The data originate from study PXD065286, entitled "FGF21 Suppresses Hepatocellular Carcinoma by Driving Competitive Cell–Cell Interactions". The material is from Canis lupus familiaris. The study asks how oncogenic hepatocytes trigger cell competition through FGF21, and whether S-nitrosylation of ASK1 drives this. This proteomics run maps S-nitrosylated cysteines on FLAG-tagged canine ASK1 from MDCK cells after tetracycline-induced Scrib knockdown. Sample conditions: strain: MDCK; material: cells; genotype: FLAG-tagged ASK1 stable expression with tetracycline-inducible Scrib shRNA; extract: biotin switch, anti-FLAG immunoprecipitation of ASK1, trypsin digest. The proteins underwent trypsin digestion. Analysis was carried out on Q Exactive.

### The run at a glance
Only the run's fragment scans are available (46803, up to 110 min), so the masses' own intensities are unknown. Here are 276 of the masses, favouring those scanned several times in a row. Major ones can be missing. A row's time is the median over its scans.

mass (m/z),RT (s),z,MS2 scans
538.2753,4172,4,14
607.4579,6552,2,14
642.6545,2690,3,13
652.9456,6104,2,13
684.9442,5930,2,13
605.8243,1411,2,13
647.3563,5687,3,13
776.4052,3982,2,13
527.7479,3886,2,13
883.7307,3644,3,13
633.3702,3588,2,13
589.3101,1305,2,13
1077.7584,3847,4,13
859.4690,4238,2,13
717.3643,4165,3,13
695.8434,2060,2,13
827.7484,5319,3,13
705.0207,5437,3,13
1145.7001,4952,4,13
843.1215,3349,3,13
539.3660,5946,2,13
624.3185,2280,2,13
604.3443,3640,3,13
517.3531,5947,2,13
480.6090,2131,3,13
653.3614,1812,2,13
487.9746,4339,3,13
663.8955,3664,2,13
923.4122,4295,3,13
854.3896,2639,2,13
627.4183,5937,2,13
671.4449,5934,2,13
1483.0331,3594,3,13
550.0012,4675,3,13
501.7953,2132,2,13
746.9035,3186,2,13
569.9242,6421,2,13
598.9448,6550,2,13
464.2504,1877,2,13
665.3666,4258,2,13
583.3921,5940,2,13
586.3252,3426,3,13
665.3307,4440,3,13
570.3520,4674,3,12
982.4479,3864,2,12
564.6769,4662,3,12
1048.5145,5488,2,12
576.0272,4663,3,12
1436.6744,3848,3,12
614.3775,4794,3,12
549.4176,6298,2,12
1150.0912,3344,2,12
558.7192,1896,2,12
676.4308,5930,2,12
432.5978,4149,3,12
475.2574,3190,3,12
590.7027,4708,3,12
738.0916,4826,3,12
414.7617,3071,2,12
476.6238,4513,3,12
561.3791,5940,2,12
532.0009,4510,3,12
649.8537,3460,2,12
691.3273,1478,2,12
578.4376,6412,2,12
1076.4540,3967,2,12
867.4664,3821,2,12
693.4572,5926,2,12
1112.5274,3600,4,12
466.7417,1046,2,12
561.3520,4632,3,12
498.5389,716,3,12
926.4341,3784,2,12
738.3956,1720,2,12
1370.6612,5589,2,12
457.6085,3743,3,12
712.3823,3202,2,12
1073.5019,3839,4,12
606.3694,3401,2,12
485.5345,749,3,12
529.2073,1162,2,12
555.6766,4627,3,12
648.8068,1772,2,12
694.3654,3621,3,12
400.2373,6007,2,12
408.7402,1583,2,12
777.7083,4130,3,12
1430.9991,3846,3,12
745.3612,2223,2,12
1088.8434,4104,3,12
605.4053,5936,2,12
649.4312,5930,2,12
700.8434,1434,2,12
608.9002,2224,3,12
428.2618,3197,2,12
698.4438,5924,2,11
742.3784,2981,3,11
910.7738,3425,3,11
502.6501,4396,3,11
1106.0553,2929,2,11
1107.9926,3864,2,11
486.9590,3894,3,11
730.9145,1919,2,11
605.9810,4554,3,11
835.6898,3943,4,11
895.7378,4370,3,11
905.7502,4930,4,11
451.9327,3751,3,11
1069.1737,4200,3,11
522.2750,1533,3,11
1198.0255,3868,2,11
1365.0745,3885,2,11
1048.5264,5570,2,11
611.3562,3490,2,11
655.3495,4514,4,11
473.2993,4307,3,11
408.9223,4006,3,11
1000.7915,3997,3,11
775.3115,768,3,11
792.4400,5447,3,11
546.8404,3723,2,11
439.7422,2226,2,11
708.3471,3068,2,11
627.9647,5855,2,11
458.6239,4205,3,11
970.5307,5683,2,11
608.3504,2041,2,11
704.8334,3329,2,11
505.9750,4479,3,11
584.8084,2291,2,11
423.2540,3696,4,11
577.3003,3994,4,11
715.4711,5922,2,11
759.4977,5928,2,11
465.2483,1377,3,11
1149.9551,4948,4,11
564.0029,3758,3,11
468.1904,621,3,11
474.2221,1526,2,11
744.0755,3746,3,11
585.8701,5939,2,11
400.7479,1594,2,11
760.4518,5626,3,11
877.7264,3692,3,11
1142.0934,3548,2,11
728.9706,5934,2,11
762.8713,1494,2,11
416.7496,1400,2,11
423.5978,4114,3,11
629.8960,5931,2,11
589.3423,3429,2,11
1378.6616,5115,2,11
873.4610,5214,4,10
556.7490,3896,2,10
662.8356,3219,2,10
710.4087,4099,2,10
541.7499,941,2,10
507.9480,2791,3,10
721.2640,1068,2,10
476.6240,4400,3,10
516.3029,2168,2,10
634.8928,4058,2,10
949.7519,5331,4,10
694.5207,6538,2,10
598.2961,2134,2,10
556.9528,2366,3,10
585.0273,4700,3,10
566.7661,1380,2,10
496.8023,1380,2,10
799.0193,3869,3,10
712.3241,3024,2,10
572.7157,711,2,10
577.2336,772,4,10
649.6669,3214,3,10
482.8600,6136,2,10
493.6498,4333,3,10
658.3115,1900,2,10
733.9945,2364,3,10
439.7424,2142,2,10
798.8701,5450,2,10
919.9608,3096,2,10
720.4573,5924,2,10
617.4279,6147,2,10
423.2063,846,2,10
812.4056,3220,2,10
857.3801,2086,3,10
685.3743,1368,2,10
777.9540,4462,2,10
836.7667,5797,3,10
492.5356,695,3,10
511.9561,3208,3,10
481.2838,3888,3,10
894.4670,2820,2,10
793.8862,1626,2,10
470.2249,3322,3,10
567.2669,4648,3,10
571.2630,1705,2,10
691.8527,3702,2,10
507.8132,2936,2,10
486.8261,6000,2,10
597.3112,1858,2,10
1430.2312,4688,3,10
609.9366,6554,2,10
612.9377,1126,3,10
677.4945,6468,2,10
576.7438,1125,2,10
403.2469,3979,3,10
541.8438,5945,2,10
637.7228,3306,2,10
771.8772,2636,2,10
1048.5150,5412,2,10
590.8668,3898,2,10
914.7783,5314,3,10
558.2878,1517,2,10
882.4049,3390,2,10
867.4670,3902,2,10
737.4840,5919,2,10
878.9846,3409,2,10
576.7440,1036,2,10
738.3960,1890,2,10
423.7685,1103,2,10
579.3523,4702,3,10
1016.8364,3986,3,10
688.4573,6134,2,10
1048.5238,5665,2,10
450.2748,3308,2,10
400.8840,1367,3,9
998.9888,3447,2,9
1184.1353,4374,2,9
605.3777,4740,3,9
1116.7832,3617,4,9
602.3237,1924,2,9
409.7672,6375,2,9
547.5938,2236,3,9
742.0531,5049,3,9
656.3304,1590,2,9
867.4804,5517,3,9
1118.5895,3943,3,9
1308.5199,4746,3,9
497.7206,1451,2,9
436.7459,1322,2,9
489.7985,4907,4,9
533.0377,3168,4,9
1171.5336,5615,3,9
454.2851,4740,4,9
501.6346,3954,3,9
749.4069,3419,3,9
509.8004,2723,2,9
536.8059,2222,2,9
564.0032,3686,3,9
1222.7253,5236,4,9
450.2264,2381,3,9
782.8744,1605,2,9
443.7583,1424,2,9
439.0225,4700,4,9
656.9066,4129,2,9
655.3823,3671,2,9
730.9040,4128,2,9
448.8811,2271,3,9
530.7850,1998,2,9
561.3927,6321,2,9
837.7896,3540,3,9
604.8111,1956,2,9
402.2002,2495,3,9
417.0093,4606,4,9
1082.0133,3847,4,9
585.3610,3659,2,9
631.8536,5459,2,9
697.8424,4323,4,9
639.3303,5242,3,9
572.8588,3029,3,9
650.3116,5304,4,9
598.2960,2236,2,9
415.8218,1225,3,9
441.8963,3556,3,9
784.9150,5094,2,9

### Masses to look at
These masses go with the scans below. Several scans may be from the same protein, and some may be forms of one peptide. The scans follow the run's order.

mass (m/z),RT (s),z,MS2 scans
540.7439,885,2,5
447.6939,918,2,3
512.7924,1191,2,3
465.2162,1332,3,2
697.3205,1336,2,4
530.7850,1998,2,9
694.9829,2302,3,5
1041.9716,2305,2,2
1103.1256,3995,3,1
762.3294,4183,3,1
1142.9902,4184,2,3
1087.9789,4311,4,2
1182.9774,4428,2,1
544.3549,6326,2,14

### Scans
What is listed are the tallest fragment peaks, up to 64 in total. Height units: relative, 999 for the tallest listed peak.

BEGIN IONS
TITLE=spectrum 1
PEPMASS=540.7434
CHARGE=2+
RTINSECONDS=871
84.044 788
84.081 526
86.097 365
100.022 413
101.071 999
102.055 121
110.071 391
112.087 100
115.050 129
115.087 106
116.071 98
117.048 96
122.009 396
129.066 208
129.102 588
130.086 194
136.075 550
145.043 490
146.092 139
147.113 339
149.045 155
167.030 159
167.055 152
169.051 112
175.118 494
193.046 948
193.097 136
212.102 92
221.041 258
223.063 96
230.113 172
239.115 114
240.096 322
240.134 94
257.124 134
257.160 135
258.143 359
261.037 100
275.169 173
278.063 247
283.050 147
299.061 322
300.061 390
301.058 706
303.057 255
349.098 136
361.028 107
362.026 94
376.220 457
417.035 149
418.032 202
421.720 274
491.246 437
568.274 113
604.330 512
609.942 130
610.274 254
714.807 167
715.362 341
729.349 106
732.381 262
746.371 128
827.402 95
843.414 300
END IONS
Sequence: AC[+45.9877]QQLDTQK
Chance of being right: 90%
Protein: G patch domain-containing protein 11 (GPATCH11, A0A8P0TKG0)
Ion assignments: 84.044 Q-NH3 immonium, 84.081 K-NH3 immonium, 86.097 L/I immonium, 101.071 Q immonium, 129.102 y1-H2O, 130.086 y1-NH3, 147.113 y1, 193.046 a2, 221.041 b2, 257.160 y2-H2O, 258.143 y2-NH3, 275.169 y2, 349.098 b3, 376.220 y3, 421.720 y7-H2O++, 491.246 y4, 604.330 y5, 715.362 y6-NH3, 732.381 y6, 843.414 y7-NH3

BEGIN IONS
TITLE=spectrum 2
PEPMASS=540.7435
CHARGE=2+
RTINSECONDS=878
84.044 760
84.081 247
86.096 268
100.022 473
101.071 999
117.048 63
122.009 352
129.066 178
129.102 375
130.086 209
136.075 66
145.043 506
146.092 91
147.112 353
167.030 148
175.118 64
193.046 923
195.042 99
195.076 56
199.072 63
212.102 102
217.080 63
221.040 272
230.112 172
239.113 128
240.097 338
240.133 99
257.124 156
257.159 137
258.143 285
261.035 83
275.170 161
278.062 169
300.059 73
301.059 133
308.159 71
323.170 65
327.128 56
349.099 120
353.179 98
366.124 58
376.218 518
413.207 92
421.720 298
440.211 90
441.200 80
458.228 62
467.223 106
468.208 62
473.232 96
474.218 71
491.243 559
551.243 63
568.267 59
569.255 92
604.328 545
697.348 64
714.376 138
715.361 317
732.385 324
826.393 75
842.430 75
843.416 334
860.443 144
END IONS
Same precursor as scan 1 and at about the same time. Shared peaks include scan 1's b2, b3, y1, y2, y3, y4, y5 and y6.
Sequence: AC[+45.9877]QQLDTQK
Chance of being right: 90%
Protein: G patch domain-containing protein 11 (GPATCH11, A0A8P0TKG0)
Ion assignments: 84.044 Q-NH3 immonium, 84.081 K-NH3 immonium, 86.096 L/I immonium, 101.071 Q immonium, 129.102 y1-H2O, 130.086 y1-NH3, 147.112 y1, 193.046 a2, 199.072 int DT-H2O, 212.102 int TQ-H2O, 217.080 int DT, 221.040 b2, 230.112 int TQ, 257.124 int QQ, 257.159 y2-H2O, 258.143 y2-NH3, 275.170 y2, 278.062 int C[+45.9877]Q, 349.099 b3, 376.218 y3, 421.720 y7-H2O++, 473.232 y4-H2O, 474.218 y4-NH3, 491.243 y4, 604.328 y5, 714.376 y6-H2O, 715.361 y6-NH3, 732.385 y6, 842.430 y7-H2O, 843.416 y7-NH3, 860.443 y7

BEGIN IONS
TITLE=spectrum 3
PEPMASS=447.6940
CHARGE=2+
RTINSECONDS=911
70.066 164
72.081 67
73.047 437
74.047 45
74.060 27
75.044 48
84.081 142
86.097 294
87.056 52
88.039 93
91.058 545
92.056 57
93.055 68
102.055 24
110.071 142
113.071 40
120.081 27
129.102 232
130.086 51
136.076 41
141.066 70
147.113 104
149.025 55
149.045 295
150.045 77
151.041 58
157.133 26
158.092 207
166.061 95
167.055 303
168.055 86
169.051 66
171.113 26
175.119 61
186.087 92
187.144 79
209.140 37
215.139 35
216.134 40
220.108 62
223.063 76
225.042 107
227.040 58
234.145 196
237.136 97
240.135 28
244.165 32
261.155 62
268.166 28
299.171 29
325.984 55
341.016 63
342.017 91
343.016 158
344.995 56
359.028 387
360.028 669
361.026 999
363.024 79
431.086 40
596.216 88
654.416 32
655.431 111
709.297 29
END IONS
Sequence: NALGC[+45.9877]ENK
Chance of being right: 90%
Protein: G patch domain-containing protein 11 (GPATCH11, A0A8P0TKG0)
Ion assignments: 84.081 K-NH3 immonium, 86.097 L/I immonium, 87.056 a1, 102.055 E immonium, 129.102 y1-H2O, 130.086 y1-NH3, 147.113 y1, 158.092 a2, 186.087 b2, 261.155 y2, 299.171 b3, 596.216 y5, 709.297 y6

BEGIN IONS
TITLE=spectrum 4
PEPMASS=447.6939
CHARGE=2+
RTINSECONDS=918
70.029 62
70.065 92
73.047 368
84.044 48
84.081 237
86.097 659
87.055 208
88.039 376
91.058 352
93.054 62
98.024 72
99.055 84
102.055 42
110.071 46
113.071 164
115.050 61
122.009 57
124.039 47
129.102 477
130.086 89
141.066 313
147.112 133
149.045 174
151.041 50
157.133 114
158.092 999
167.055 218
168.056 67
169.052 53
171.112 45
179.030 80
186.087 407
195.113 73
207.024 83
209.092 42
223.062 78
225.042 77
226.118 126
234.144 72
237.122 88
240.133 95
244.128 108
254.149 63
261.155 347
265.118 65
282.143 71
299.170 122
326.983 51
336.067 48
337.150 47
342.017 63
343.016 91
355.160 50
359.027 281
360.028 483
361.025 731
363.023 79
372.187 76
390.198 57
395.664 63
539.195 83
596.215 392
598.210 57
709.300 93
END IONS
Same precursor as scan 3 and at about the same time. The peaks in common include that scan's b2, b3, y1, y2, y5 and y6.
Sequence: NALGC[+45.9877]ENK
Chance of being right: 90%
Protein: G patch domain-containing protein 11 (GPATCH11, A0A8P0TKG0)
Ion assignments: 84.044 E-H2O immonium, 84.081 K-NH3 immonium, 86.097 L/I immonium, 87.055 a1, 102.055 E immonium, 129.102 y1-H2O, 130.086 y1-NH3, 147.112 y1, 158.092 a2, 186.087 b2, 244.128 y2-NH3, 261.155 y2, 282.143 b3-NH3, 299.170 b3, 336.067 int GC[+45.9877]E, 372.187 y3-H2O, 390.198 y3, 539.195 y4, 596.215 y5, 709.300 y6

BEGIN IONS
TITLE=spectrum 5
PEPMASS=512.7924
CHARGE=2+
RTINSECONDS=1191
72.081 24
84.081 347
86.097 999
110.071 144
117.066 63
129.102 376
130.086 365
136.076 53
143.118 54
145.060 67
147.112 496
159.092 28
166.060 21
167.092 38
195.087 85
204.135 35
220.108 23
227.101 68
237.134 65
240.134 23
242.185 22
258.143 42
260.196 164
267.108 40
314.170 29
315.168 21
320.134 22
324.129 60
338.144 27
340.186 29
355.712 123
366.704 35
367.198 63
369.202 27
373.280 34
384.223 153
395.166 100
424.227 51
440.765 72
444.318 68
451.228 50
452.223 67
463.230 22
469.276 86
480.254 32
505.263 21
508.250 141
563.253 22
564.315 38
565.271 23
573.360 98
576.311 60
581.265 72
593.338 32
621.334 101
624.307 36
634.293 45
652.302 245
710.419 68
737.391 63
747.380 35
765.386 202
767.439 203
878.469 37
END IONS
Sequence: SGLGHEALLK
Chance of being right: 99%
Protein: G patch domain-containing protein 11 (GPATCH11, A0A8P0TKG0)
Ion assignments: 84.081 K-NH3 immonium, 86.097 L/I immonium, 110.071 H immonium, 117.066 a2, 129.102 y1-H2O, 130.086 y1-NH3, 145.060 b2, 147.112 y1, 167.092 int GH-CO, 195.087 int GH, 240.134 b3-H2O, 242.185 y2-H2O, 258.143 b3, 260.196 y2, 267.108 int HE, 314.170 int EAL, 315.168 b4, 320.134 int HEA-H2O, 324.129 int GHE, 338.144 int HEA, 355.712 y6++, 373.280 y3, 384.223 y7++, 395.166 int GHEA, 424.227 a5, 440.765 y8++, 444.318 y4, 451.228 int HEAL, 452.223 b5, 469.276 y9++, 563.253 b6-H2O, 573.360 y5, 581.265 b6, 624.307 a7, 634.293 b7-H2O, 652.302 b7, 710.419 y6, 737.391 a8, 747.380 b8-H2O, 765.386 b8, 767.439 y7, 878.469 b9

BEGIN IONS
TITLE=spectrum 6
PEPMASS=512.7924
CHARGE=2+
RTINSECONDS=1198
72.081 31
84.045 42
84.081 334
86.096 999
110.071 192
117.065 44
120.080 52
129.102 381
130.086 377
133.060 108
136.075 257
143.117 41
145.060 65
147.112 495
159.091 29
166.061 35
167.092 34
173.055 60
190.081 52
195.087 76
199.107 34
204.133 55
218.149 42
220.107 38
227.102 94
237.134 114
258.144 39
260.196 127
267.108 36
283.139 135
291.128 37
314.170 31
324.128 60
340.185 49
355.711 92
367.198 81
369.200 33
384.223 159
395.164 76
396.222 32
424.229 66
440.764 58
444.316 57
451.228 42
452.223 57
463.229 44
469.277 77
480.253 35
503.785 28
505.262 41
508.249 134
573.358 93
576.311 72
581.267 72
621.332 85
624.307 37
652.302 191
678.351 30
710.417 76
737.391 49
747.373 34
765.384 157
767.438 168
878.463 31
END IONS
The same precursor as scan 5 and at about the same time. The peaks in common include that scan's y4, y5, y6, y6++, y7, y7++, y8++ and y9++.
Sequence: SGLGHEALLK
Chance of being right: 99%
Protein: G patch domain-containing protein 11 (GPATCH11, A0A8P0TKG0)
Ion assignments: 84.045 E-H2O immonium, 84.081 K-NH3 immonium, 86.096 L/I immonium, 110.071 H immonium, 117.065 a2, 129.102 y1-H2O, 130.086 y1-NH3, 145.060 b2, 147.112 y1, 167.092 int GH-CO, 195.087 int GH, 258.144 b3, 260.196 y2, 267.108 int HE, 314.170 int EAL, 324.128 int GHE, 355.711 y6++, 384.223 y7++, 395.164 int GHEA, 424.229 a5, 440.764 y8++, 444.316 y4, 451.228 int HEAL, 452.223 b5, 469.277 y9++, 503.785 prec-H2O++, 573.358 y5, 581.267 b6, 624.307 a7, 652.302 b7, 710.417 y6, 737.391 a8, 747.373 b8-H2O, 765.384 b8, 767.438 y7, 878.463 b9

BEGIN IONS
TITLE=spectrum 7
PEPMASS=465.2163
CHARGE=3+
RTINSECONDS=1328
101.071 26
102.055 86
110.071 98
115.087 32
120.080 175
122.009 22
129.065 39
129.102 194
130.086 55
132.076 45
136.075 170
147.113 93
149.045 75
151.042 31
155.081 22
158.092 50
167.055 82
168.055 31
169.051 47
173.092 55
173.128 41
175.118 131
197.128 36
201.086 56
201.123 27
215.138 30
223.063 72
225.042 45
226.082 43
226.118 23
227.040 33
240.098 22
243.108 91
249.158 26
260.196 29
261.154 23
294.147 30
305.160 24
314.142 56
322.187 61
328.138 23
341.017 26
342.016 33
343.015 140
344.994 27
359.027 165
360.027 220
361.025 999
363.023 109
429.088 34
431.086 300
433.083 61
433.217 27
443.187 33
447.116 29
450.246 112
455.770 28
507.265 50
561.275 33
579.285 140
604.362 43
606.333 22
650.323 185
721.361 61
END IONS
Sequence: NQAEETAAEQFR
Chance of being right: 99%
Protein: G patch domain-containing protein 11 (GPATCH11, A0A8P0TKG0)
Ion assignments: 101.071 Q immonium, 102.055 E immonium, 120.080 F immonium, 158.092 y1-NH3, 175.118 y1, 226.082 b2-NH3, 243.108 b2, 305.160 y2-NH3, 314.142 b3, 322.187 y2, 433.217 y3-NH3, 443.187 b4, 450.246 y3, 561.275 y4-H2O, 579.285 y4, 650.323 y5, 721.361 y6

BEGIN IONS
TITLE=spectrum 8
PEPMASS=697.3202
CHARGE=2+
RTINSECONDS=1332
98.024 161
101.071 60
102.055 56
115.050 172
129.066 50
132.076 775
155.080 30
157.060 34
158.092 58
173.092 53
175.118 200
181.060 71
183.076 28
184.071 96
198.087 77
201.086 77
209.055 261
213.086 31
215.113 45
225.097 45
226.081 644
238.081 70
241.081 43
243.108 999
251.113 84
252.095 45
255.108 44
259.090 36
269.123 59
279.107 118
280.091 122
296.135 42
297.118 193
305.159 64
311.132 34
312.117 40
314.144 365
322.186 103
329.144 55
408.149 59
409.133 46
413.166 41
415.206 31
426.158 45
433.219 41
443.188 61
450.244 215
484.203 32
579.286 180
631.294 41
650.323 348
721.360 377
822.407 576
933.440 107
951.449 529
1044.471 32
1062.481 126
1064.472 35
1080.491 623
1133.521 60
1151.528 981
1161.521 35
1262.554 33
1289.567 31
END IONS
The same neutral mass as scan 7, at another charge and at about the same time. Recurring here: that scan's b3, b4, y1, y2, y3, y4, y5 and y6.
Sequence: NQAEETAAEQFR
Chance of being right: 99%
Protein: G patch domain-containing protein 11 (GPATCH11, A0A8P0TKG0)
Ion assignments: 101.071 Q immonium, 102.055 E immonium, 155.080 int TA-H2O, 158.092 y1-NH3, 173.092 int TA, 175.118 y1, 183.076 int AE-H2O, 201.086 int AE, 215.113 a2, 225.097 b2-H2O, 226.081 b2-NH3, 241.081 int EE-H2O, 243.108 b2, 259.090 int EE, 296.135 b3-H2O, 297.118 b3-NH3, 305.159 y2-NH3, 311.132 int QAE-H2O, 314.144 b3, 322.186 y2, 329.144 int QAE, 426.158 b4-NH3, 433.219 y3-NH3, 443.188 b4, 450.244 y3, 579.286 y4, 631.294 y11-H2O++, 650.323 y5, 721.360 y6, 822.407 y7, 933.440 y8-H2O, 951.449 y8, 1062.481 y9-H2O, 1080.491 y9, 1133.521 y10-H2O, 1151.528 y10, 1262.554 y11-NH3

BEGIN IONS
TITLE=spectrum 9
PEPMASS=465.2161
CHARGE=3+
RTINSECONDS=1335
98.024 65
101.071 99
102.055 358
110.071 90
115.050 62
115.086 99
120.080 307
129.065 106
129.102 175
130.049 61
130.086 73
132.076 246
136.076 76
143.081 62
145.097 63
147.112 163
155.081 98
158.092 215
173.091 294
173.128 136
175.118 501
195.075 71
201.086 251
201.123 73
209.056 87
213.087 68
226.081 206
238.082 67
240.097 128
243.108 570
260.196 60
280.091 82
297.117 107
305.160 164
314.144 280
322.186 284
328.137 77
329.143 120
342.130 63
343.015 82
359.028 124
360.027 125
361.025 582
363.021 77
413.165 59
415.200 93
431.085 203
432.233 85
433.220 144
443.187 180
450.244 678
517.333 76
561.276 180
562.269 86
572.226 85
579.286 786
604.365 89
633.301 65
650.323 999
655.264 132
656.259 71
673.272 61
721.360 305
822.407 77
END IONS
Same precursor as scan 7 and at about the same time. The peaks in common include scan 7's b3, b4, y1, y2, y3, y4, y5 and y6.
Sequence: NQAEETAAEQFR
Chance of being right: 99%
Protein: G patch domain-containing protein 11 (GPATCH11, A0A8P0TKG0)
Ion assignments: 101.071 Q immonium, 102.055 E immonium, 115.086 int AA-CO, 120.080 F immonium, 143.081 int AA, 145.097 int TA-CO, 155.081 int TA-H2O, 158.092 y1-NH3, 173.091 int TA, 175.118 y1, 201.086 int AE, 226.081 b2-NH3, 243.108 b2, 297.117 b3-NH3, 305.160 y2-NH3, 314.144 b3, 322.186 y2, 329.143 int QAE, 432.233 y3-H2O, 433.220 y3-NH3, 443.187 b4, 450.244 y3, 561.276 y4-H2O, 572.226 b5, 579.286 y4, 633.301 y5-NH3, 650.323 y5, 655.264 b6-H2O, 673.272 b6, 721.360 y6, 822.407 y7

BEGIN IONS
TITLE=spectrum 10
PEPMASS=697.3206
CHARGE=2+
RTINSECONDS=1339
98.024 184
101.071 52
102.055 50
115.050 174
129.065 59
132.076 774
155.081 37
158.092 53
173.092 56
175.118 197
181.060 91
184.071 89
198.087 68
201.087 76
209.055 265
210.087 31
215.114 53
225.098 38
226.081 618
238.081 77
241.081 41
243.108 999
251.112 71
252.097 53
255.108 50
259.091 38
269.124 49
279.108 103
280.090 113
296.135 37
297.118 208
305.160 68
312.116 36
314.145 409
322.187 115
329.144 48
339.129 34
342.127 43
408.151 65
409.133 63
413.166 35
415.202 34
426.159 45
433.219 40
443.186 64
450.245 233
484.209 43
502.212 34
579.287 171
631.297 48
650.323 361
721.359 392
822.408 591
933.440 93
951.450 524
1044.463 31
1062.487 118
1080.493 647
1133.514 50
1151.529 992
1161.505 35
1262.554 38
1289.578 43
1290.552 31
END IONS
Same neutral mass as scan 9, in a different charge state and at about the same time. The peaks in common include scan 9's b4, y1, y2, y3, y4, y5, y6 and y7.
Sequence: NQAEETAAEQFR
Chance of being right: 99%
Protein: G patch domain-containing protein 11 (GPATCH11, A0A8P0TKG0)
Ion assignments: 101.071 Q immonium, 102.055 E immonium, 155.081 int TA-H2O, 158.092 y1-NH3, 173.092 int TA, 175.118 y1, 201.087 int AE, 215.114 a2, 225.098 b2-H2O, 226.081 b2-NH3, 241.081 int EE-H2O, 243.108 b2, 259.091 int EE, 296.135 b3-H2O, 297.118 b3-NH3, 305.160 y2-NH3, 314.145 b3, 322.187 y2, 329.144 int QAE, 426.159 b4-NH3, 433.219 y3-NH3, 443.186 b4, 450.245 y3, 579.287 y4, 631.297 y11-H2O++, 650.323 y5, 721.359 y6, 822.408 y7, 933.440 y8-H2O, 951.450 y8, 1062.487 y9-H2O, 1080.493 y9, 1133.514 y10-H2O, 1151.529 y10, 1262.554 y11-NH3

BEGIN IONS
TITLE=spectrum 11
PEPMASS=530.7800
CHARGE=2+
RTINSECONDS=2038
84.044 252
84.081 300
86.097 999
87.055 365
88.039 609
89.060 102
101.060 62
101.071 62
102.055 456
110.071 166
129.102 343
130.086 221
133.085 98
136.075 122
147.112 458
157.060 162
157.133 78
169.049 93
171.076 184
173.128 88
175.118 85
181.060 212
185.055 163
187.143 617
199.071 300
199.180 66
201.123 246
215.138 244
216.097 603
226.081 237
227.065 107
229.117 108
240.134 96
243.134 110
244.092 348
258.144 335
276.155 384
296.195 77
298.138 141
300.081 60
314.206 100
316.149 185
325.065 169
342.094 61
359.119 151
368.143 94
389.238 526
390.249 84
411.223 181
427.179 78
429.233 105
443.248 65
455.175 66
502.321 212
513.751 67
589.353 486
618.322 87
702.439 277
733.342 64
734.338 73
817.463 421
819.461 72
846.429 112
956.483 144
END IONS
Sequence: NEDLSILEK
Chance of being right: 99%
Protein: G patch domain-containing protein 11 (GPATCH11, A0A8P0TKG0)
Ion assignments: 84.044 E-H2O immonium, 84.081 K-NH3 immonium, 86.097 L/I immonium, 87.055 a1, 88.039 D immonium, 102.055 E immonium, 129.102 y1-H2O, 130.086 y1-NH3, 147.112 y1, 173.128 int LS-CO, 201.123 int LS, 216.097 a2, 226.081 b2-H2O, 227.065 b2-NH3, 229.117 int DL, 243.134 int LE, 244.092 b2, 258.144 y2-H2O, 276.155 y2, 296.195 int LSI-H2O, 298.138 int DLS-H2O, 314.206 int LSI, 316.149 int DLS, 342.094 b3-NH3, 359.119 b3, 389.238 y3, 429.233 int DLSI, 455.175 b4-NH3, 502.321 y4, 589.353 y5, 702.439 y6, 817.463 y7
Likely co-fragmented peptide: TLLDLDNTR (2+, m/z 530.78): 175.118 y1, 215.138 b2, 443.248 b4, 618.322 y5, 733.342 y6, 846.429 y7

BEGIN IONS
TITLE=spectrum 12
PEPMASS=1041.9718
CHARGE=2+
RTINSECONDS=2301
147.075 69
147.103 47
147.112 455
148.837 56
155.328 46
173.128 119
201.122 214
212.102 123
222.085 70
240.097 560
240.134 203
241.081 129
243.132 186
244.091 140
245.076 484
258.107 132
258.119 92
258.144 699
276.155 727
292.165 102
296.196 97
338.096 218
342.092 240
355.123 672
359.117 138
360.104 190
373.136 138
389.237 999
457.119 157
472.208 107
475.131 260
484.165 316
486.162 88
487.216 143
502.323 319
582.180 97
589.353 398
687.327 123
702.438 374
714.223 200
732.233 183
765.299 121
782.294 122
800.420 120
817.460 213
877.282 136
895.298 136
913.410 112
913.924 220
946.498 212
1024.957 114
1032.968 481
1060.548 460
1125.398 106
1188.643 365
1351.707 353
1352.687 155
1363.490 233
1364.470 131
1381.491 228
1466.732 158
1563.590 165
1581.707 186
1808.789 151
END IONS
Relative to scan 11, the neutral mass is about 1022.38 Da heavier. Shared peaks include that scan's y1, y2, y3, y4, y5, y6 and y7. Shifted by that mass: scan 11's b3 to 1381.491 (b11 here).
Sequence: EQDEDDYKNEDLSILEK
Chance of being right: 99%
Protein: G patch domain-containing protein 11 (GPATCH11, A0A8P0TKG0)
Ion assignments: 147.112 y1, 173.128 int LS-CO, 201.122 int LS, 240.097 b2-H2O, 241.081 b2-NH3, 243.132 int LE, 244.091 int QD, 245.076 int DE, 258.107 b2, 258.144 y2-H2O, 276.155 y2, 292.165 int YK, 342.092 int DED-H2O, 355.123 b3-H2O, 359.117 int NED, 360.104 int DED, 373.136 b3, 389.237 y3, 475.131 int DEDD, 484.165 b4-H2O, 487.216 int KNED, 502.323 y4, 589.353 y5, 702.438 y6, 714.223 b6-H2O, 732.233 b6, 817.460 y7, 877.282 b7-H2O, 895.298 b7, 913.410 y15++, 946.498 y8, 1032.968 prec-H2O++, 1060.548 y9, 1188.643 y10, 1351.707 y11, 1363.490 b11-H2O, 1364.470 b11-NH3, 1381.491 b11, 1466.732 y12, 1563.590 b13-H2O, 1808.789 y15-NH3

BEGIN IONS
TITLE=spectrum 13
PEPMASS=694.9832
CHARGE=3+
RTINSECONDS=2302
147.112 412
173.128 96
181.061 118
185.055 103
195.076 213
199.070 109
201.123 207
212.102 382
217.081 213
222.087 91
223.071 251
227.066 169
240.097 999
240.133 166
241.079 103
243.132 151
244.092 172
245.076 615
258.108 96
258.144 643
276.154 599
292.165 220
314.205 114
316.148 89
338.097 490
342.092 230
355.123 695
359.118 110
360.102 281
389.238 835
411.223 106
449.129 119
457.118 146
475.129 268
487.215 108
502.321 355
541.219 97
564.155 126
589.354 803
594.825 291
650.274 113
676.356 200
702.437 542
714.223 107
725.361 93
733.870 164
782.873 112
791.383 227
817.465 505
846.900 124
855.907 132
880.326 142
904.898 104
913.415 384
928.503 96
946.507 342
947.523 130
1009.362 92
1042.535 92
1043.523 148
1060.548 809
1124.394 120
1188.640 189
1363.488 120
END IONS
The same neutral mass as scan 12, at another charge and at about the same time. Shared peaks include that scan's y4, y5, y6, y7, y8, y9, y10 and y15++.
Sequence: EQDEDDYKNEDLSILEK
Chance of being right: 99%
Protein: G patch domain-containing protein 11 (GPATCH11, A0A8P0TKG0)
Ion assignments: 147.112 y1, 173.128 int LS-CO, 201.123 int LS, 217.081 int DE-CO, 227.066 int DE-H2O, 240.097 b2-H2O, 241.079 b2-NH3, 243.132 int LE, 244.092 int QD, 245.076 int DE, 258.108 b2, 258.144 y2-H2O, 276.154 y2, 292.165 int YK, 314.205 int LSI, 316.148 int DLS, 342.092 int DED-H2O, 355.123 b3-H2O, 359.118 int NED, 360.102 int DED, 389.238 y3, 475.129 int DEDD, 487.215 int KNED, 502.321 y4, 589.354 y5, 594.825 y10++, 676.356 y11++, 702.437 y6, 714.223 b6-H2O, 725.361 y12-NH3++, 733.870 y12++, 782.873 y13-NH3++, 791.383 y13++, 817.465 y7, 846.900 y14-H2O++, 855.907 y14++, 904.898 y15-NH3++, 913.415 y15++, 928.503 y8-H2O, 946.507 y8, 1042.535 y9-H2O, 1043.523 y9-NH3, 1060.548 y9, 1188.640 y10, 1363.488 b11-H2O

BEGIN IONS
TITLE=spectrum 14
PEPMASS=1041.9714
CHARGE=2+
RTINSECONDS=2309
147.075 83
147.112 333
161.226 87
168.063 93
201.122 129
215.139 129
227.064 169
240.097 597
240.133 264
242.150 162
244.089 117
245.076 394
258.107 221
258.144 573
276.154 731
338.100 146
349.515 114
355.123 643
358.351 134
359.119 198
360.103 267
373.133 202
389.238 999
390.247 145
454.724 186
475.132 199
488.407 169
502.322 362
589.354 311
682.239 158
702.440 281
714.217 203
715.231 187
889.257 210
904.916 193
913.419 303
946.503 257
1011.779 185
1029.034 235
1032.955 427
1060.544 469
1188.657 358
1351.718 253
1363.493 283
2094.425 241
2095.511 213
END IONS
Same neutral mass as scan 13, at another charge and at about the same time. Recurring here: that scan's y3, y4, y5, y6, y8, y9, y10 and y15++.
Sequence: EQDEDDYKNEDLSILEK
Chance of being right: 99%
Protein: G patch domain-containing protein 11 (GPATCH11, A0A8P0TKG0)
Ion assignments: 147.112 y1, 201.122 int LS, 227.064 int DE-H2O, 240.097 b2-H2O, 245.076 int DE, 258.107 b2, 258.144 y2-H2O, 276.154 y2, 355.123 b3-H2O, 359.119 int NED, 360.103 int DED, 373.133 b3, 389.238 y3, 502.322 y4, 589.354 y5, 682.239 b11-H2O++, 702.440 y6, 714.217 b6-H2O, 904.916 y15-NH3++, 913.419 y15++, 946.503 y8, 1032.955 prec-H2O++, 1060.544 y9, 1188.657 y10, 1351.718 y11, 1363.493 b11-H2O

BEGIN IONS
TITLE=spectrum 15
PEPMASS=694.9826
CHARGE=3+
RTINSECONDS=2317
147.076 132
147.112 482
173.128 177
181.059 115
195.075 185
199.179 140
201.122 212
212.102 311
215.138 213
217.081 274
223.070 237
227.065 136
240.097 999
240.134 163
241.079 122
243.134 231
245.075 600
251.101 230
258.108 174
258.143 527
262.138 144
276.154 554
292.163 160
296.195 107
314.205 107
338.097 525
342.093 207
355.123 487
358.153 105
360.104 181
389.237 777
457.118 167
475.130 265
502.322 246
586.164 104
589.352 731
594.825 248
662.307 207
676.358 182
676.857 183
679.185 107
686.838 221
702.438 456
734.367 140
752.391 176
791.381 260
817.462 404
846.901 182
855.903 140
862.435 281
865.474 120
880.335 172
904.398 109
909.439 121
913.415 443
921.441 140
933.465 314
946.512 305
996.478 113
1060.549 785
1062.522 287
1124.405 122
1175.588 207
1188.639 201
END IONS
The same precursor as scan 13 and at about the same time. The peaks in common include that scan's y8, y9, y10, y10++, y11++, y13++, y14++ and y15++.
Sequence: EQDEDDYKNEDLSILEK
Chance of being right: 99%
Protein: G patch domain-containing protein 11 (GPATCH11, A0A8P0TKG0)
Ion assignments: 147.112 y1, 173.128 int LS-CO, 201.122 int LS, 215.138 int LE-CO, 217.081 int DE-CO, 227.065 int DE-H2O, 240.097 b2-H2O, 241.079 b2-NH3, 243.134 int LE, 245.075 int DE, 258.108 b2, 258.143 y2-H2O, 276.154 y2, 292.163 int YK, 296.195 int LSI-H2O, 314.205 int LSI, 342.093 int DED-H2O, 355.123 b3-H2O, 360.104 int DED, 389.237 y3, 475.130 int DEDD, 502.322 y4, 589.352 y5, 594.825 y10++, 676.358 y11++, 676.857 y11++ iso1, 702.438 y6, 791.381 y13++, 817.462 y7, 846.901 y14-H2O++, 855.903 y14++, 904.398 b15++, 913.415 y15++, 946.512 y8, 1060.549 y9, 1188.639 y10

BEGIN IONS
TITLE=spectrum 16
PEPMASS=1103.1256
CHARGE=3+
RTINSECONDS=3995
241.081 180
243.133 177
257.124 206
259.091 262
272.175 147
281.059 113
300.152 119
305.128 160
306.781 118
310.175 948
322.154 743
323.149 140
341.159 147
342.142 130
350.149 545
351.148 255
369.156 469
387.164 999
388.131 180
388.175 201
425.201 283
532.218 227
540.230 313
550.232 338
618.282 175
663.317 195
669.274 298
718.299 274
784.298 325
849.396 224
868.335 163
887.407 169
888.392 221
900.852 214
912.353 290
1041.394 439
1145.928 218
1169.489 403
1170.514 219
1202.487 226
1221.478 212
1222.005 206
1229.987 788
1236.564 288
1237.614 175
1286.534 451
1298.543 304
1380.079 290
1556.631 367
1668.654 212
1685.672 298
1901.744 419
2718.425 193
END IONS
Sequence: EAWYWLGLEEETDEEEEKEQDEDDYK
Chance of being right: 99%
Protein: G patch domain-containing protein 11 (GPATCH11, A0A8P0TKG0)
Ion assignments: 241.081 int EE-H2O, 243.133 int LE, 259.091 int EE, 310.175 y2, 322.154 int WY-CO, 350.149 int WY, 369.156 b3-H2O, 387.164 b3, 425.201 y3, 532.218 b4-H2O, 540.230 y4, 550.232 b4, 669.274 y5, 718.299 b5-H2O, 784.298 y6, 849.396 b6, 888.392 b7-H2O, 900.852 y14++, 912.353 y7, 1041.394 y8, 1169.489 y9, 1221.478 y20-NH3++, 1229.987 y20++, 1286.534 y21++, 1298.543 y10, 1556.631 y12, 1668.654 y13-NH3, 1685.672 y13, 1901.744 y15

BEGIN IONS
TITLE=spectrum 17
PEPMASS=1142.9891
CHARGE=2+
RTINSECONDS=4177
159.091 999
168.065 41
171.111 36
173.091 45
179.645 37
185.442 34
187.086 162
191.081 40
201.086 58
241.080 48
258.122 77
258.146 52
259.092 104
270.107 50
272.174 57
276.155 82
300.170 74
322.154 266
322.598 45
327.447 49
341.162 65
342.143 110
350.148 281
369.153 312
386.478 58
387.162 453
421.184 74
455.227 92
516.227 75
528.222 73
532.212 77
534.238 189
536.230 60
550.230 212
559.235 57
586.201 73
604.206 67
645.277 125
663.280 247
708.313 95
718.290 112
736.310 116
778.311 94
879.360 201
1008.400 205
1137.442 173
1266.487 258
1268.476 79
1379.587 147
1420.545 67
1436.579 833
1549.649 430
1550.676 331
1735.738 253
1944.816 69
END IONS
Relative to scan 16, this peptide measures about 1022.39 Da lighter. Shared peaks include that scan's b3 and b4. Shifted by that mass: that scan's y10 to 276.155 (y2 here), y12 to 534.238 (y4 here), y13 to 663.280 (y5 here), y15 to 879.360 (y7 here).
Sequence: EAWYWLGLEEETDEEEEK
Chance of being right: 99%
Protein: G patch domain-containing protein 11 (GPATCH11, A0A8P0TKG0)
Ion assignments: 159.091 W immonium, 171.111 int LG, 173.091 a2, 201.086 b2, 241.080 int EE-H2O, 258.122 int AW, 258.146 y2-H2O, 259.092 int EE, 272.174 int WL-CO, 276.155 y2, 300.170 int WL, 322.154 int WY-CO, 350.148 int WY, 369.153 b3-H2O, 387.162 b3, 421.184 int AWY, 516.227 y4-H2O, 532.212 b4-H2O, 534.238 y4, 536.230 int WYW, 550.230 b4, 645.277 y5-H2O, 663.280 y5, 708.313 a5, 718.290 b5-H2O, 736.310 b5, 778.311 y6, 879.360 y7, 1008.400 y8, 1137.442 y9, 1266.487 y10, 1379.587 y11, 1436.579 y12, 1549.649 y13, 1735.738 y14

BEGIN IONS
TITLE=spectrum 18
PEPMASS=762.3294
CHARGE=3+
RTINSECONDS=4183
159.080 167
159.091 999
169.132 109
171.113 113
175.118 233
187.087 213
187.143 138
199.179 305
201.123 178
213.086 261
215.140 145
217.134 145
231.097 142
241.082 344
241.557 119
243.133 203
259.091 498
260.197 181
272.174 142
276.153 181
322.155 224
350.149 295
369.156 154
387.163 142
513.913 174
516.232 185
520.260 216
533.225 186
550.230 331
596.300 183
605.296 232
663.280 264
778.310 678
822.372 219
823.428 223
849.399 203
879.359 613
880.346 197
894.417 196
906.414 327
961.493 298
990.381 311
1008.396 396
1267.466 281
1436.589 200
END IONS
Same neutral mass as scan 17, at another charge and at about the same time. The peaks in common include that scan's b3, b4, y2, y5, y6, y7, y8 and y12.
Sequence: EAWYWLGLEEETDEEEEK
Chance of being right: 99%
Protein: G patch domain-containing protein 11 (GPATCH11, A0A8P0TKG0)
Ion assignments: 159.091 W immonium, 171.113 int LG, 213.086 int ET-H2O, 215.140 int LE-CO, 231.097 int ET, 241.082 int EE-H2O, 243.133 int LE, 259.091 int EE, 276.153 y2, 322.155 int WY-CO, 350.149 int WY, 369.156 b3-H2O, 387.163 b3, 516.232 y4-H2O, 550.230 b4, 663.280 y5, 778.310 y6, 849.399 b6, 879.359 y7, 906.414 b7, 990.381 y8-H2O, 1008.396 y8, 1436.589 y12

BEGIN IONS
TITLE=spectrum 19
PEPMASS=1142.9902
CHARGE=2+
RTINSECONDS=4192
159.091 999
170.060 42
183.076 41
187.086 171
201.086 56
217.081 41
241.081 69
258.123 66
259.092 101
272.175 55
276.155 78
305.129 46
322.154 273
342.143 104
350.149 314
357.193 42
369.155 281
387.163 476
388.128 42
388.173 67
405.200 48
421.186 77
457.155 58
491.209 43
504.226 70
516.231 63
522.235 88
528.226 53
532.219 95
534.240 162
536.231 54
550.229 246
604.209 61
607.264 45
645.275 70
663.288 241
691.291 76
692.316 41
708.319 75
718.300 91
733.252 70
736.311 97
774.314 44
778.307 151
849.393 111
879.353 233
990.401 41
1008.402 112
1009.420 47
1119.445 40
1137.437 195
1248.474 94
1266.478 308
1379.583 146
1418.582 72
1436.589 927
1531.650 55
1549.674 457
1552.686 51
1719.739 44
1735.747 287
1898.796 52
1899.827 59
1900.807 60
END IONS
Same neutral mass as scan 18, at another charge and at about the same time. The peaks in common include scan 18's b4, b6, y2, y5, y6, y7, y8 and y12.
Sequence: EAWYWLGLEEETDEEEEK
Chance of being right: 99%
Protein: G patch domain-containing protein 11 (GPATCH11, A0A8P0TKG0)
Ion assignments: 159.091 W immonium, 183.076 b2-H2O, 201.086 b2, 217.081 int TD, 241.081 int EE-H2O, 258.123 int AW, 259.092 int EE, 276.155 y2, 322.154 int WY-CO, 350.149 int WY, 357.193 int WLG, 369.155 b3-H2O, 387.163 b3, 388.173 y3-NH3, 405.200 y3, 421.186 int AWY, 516.231 y4-H2O, 522.235 a4, 532.219 b4-H2O, 534.240 y4, 536.231 int WYW, 550.229 b4, 607.264 int AWYW, 645.275 y5-H2O, 663.288 y5, 718.300 b5-H2O, 736.311 b5, 778.307 y6, 849.393 b6, 879.353 y7, 990.401 y8-H2O, 1008.402 y8, 1119.445 y9-H2O, 1137.437 y9, 1248.474 y10-H2O, 1266.478 y10, 1379.583 y11, 1418.582 y12-H2O, 1436.589 y12, 1531.650 y13-H2O, 1549.674 y13, 1735.747 y14, 1898.796 y15

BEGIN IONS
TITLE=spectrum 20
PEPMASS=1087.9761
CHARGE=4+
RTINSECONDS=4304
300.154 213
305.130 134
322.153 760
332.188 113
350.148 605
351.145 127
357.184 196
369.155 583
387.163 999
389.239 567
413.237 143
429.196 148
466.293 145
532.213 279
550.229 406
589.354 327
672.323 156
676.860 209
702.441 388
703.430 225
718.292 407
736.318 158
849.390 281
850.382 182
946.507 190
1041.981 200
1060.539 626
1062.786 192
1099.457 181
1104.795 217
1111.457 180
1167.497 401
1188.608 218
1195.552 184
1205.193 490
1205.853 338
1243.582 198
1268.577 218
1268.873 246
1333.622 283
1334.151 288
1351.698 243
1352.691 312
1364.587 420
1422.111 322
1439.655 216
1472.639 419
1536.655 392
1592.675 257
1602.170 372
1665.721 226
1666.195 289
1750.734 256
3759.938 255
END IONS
Against scan 16, this peptide measures about 1041.52 Da heavier. Recurring here: scan 16's b3, b4 and b6. Shifted by that mass, divided by the ion's charge: scan 16's y2 to 1351.698 (y11 here), y20++ to 1750.734 (y29++ here).
Sequence: EAWYWLGLEEETDEEEEKEQDEDDYKNEDLSILEK
Chance of being right: 90%
Protein: G patch domain-containing protein 11 (GPATCH11, A0A8P0TKG0)
Ion assignments: 300.154 int GLE, 322.153 int WY-CO, 350.148 int WY, 369.155 b3-H2O, 387.163 b3, 389.239 y3, 413.237 int LGLE, 429.196 int GLEE, 532.213 b4-H2O, 550.229 b4, 589.354 y5, 702.441 y6, 718.292 b5-H2O, 736.318 b5, 849.390 b6, 946.507 y8, 1041.981 y17++, 1060.539 y9, 1167.497 y29+++, 1205.193 y30+++, 1351.698 y11, 1352.691 y11 iso1, 1536.655 y25++, 1592.675 y26-NH3++, 1665.721 y27++, 1750.734 y29++

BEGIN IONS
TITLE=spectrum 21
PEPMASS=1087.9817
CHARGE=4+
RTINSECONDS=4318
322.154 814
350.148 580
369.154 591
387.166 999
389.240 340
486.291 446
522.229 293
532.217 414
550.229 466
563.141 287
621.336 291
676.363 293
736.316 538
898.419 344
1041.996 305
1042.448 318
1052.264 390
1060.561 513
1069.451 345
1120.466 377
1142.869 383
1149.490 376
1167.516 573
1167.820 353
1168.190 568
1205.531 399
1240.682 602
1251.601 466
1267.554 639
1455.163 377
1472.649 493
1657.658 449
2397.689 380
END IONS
The same precursor as scan 20 and at about the same time. The peaks in common include scan 20's b3, b4, b5, y3, y9 and y29+++.
Sequence: EAWYWLGLEEETDEEEEKEQDEDDYKNEDLSILEK
Chance of being right: 60%
Protein: G patch domain-containing protein 11 (GPATCH11, A0A8P0TKG0), if the peptide is right
Ion assignments: 369.154 b3-H2O, 387.166 b3, 389.240 y3, 532.217 b4-H2O, 550.229 b4, 676.363 y11++, 736.316 b5, 1060.561 y9, 1167.516 y29+++

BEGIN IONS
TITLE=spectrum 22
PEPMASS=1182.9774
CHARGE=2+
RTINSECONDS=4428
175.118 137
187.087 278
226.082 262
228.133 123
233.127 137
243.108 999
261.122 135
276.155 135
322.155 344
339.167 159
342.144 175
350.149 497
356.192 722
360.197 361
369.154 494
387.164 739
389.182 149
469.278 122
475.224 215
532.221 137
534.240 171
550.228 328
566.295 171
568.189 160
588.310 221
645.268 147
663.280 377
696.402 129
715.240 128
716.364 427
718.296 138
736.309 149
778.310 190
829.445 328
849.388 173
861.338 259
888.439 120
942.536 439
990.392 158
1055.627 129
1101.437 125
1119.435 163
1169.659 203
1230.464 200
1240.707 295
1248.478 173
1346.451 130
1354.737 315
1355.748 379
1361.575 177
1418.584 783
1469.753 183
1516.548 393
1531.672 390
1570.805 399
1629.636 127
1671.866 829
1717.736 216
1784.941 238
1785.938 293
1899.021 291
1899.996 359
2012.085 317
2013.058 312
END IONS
Compared with scan 18, this peptide measures about 79.97 Da heavier. Shared peaks include scan 18's b3, b4, b6, y2, y5 and y6. Shifted by that mass: that scan's y12 to 1516.548.
Sequence: EAWYWLGLEEET[+79.9663]DEEEEK
Chance of being right: 98%
Protein: G patch domain-containing protein 11 (GPATCH11, A0A8P0TKG0)
Ion assignments: 276.155 y2, 369.154 b3-H2O, 387.164 b3, 532.221 b4-H2O, 534.240 y4, 550.228 b4, 645.268 y5-H2O, 663.280 y5, 718.296 b5-H2O, 736.309 b5, 778.310 y6, 849.388 b6, 861.338 y7-H3PO4, 990.392 y8-H3PO4, 1119.435 y9-H3PO4, 1248.478 y10-H3PO4, 1346.451 y10, 1361.575 y11-H3PO4, 1418.584 y12-H3PO4, 1516.548 y12, 1531.672 y13-H3PO4, 1629.636 y13, 1717.736 y14-H3PO4

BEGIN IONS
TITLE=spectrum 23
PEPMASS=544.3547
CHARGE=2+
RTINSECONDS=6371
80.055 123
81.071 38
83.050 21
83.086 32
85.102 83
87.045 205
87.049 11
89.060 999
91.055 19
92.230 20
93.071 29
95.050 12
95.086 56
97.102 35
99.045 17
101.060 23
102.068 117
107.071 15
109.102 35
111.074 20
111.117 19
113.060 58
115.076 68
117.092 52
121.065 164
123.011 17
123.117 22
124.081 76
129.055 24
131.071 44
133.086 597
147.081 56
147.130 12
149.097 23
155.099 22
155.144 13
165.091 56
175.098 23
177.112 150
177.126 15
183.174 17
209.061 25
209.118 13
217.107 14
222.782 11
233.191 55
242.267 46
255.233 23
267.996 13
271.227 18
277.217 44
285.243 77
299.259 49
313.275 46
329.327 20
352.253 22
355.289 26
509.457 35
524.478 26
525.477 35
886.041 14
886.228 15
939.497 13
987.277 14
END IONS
Sequence: unassigned

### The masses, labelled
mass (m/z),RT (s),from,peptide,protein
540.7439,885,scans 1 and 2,AC[+45.9877]QQLDTQK,GPATCH11
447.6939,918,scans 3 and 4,NALGC[+45.9877]ENK,GPATCH11
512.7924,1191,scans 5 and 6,SGLGHEALLK,GPATCH11
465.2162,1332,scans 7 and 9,NQAEETAAEQFR,GPATCH11
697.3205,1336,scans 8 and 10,NQAEETAAEQFR,GPATCH11
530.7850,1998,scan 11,NEDLSILEK,GPATCH11
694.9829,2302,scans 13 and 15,EQDEDDYKNEDLSILEK,GPATCH11
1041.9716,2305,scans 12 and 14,EQDEDDYKNEDLSILEK,GPATCH11
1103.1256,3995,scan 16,EAWYWLGLEEETDEEEEKEQDEDDYK,GPATCH11
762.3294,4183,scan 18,EAWYWLGLEEETDEEEEK,GPATCH11
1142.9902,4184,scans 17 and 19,EAWYWLGLEEETDEEEEK,GPATCH11
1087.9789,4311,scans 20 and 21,EAWYWLGLEEETDEEEEKEQDEDDYKNEDLSILEK,GPATCH11
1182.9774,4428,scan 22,EAWYWLGLEEET[+79.9663]DEEEEK,GPATCH11
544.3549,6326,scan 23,unlabelled,-

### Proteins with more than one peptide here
- Scans 1, 2, 3, 4, 5, 6, 7, 8, 9, 10, 11, 12, 13, 14, 15, 16, 17, 18, 19, 20 and 22: 9 peptides of G patch domain-containing protein 11 (GPATCH11, A0A8P0TKG0). These scans cover residues 69-76, 112-121, 139-150, 172-180 and 187-221 of its 262 residues. Scan 21 may belong here too.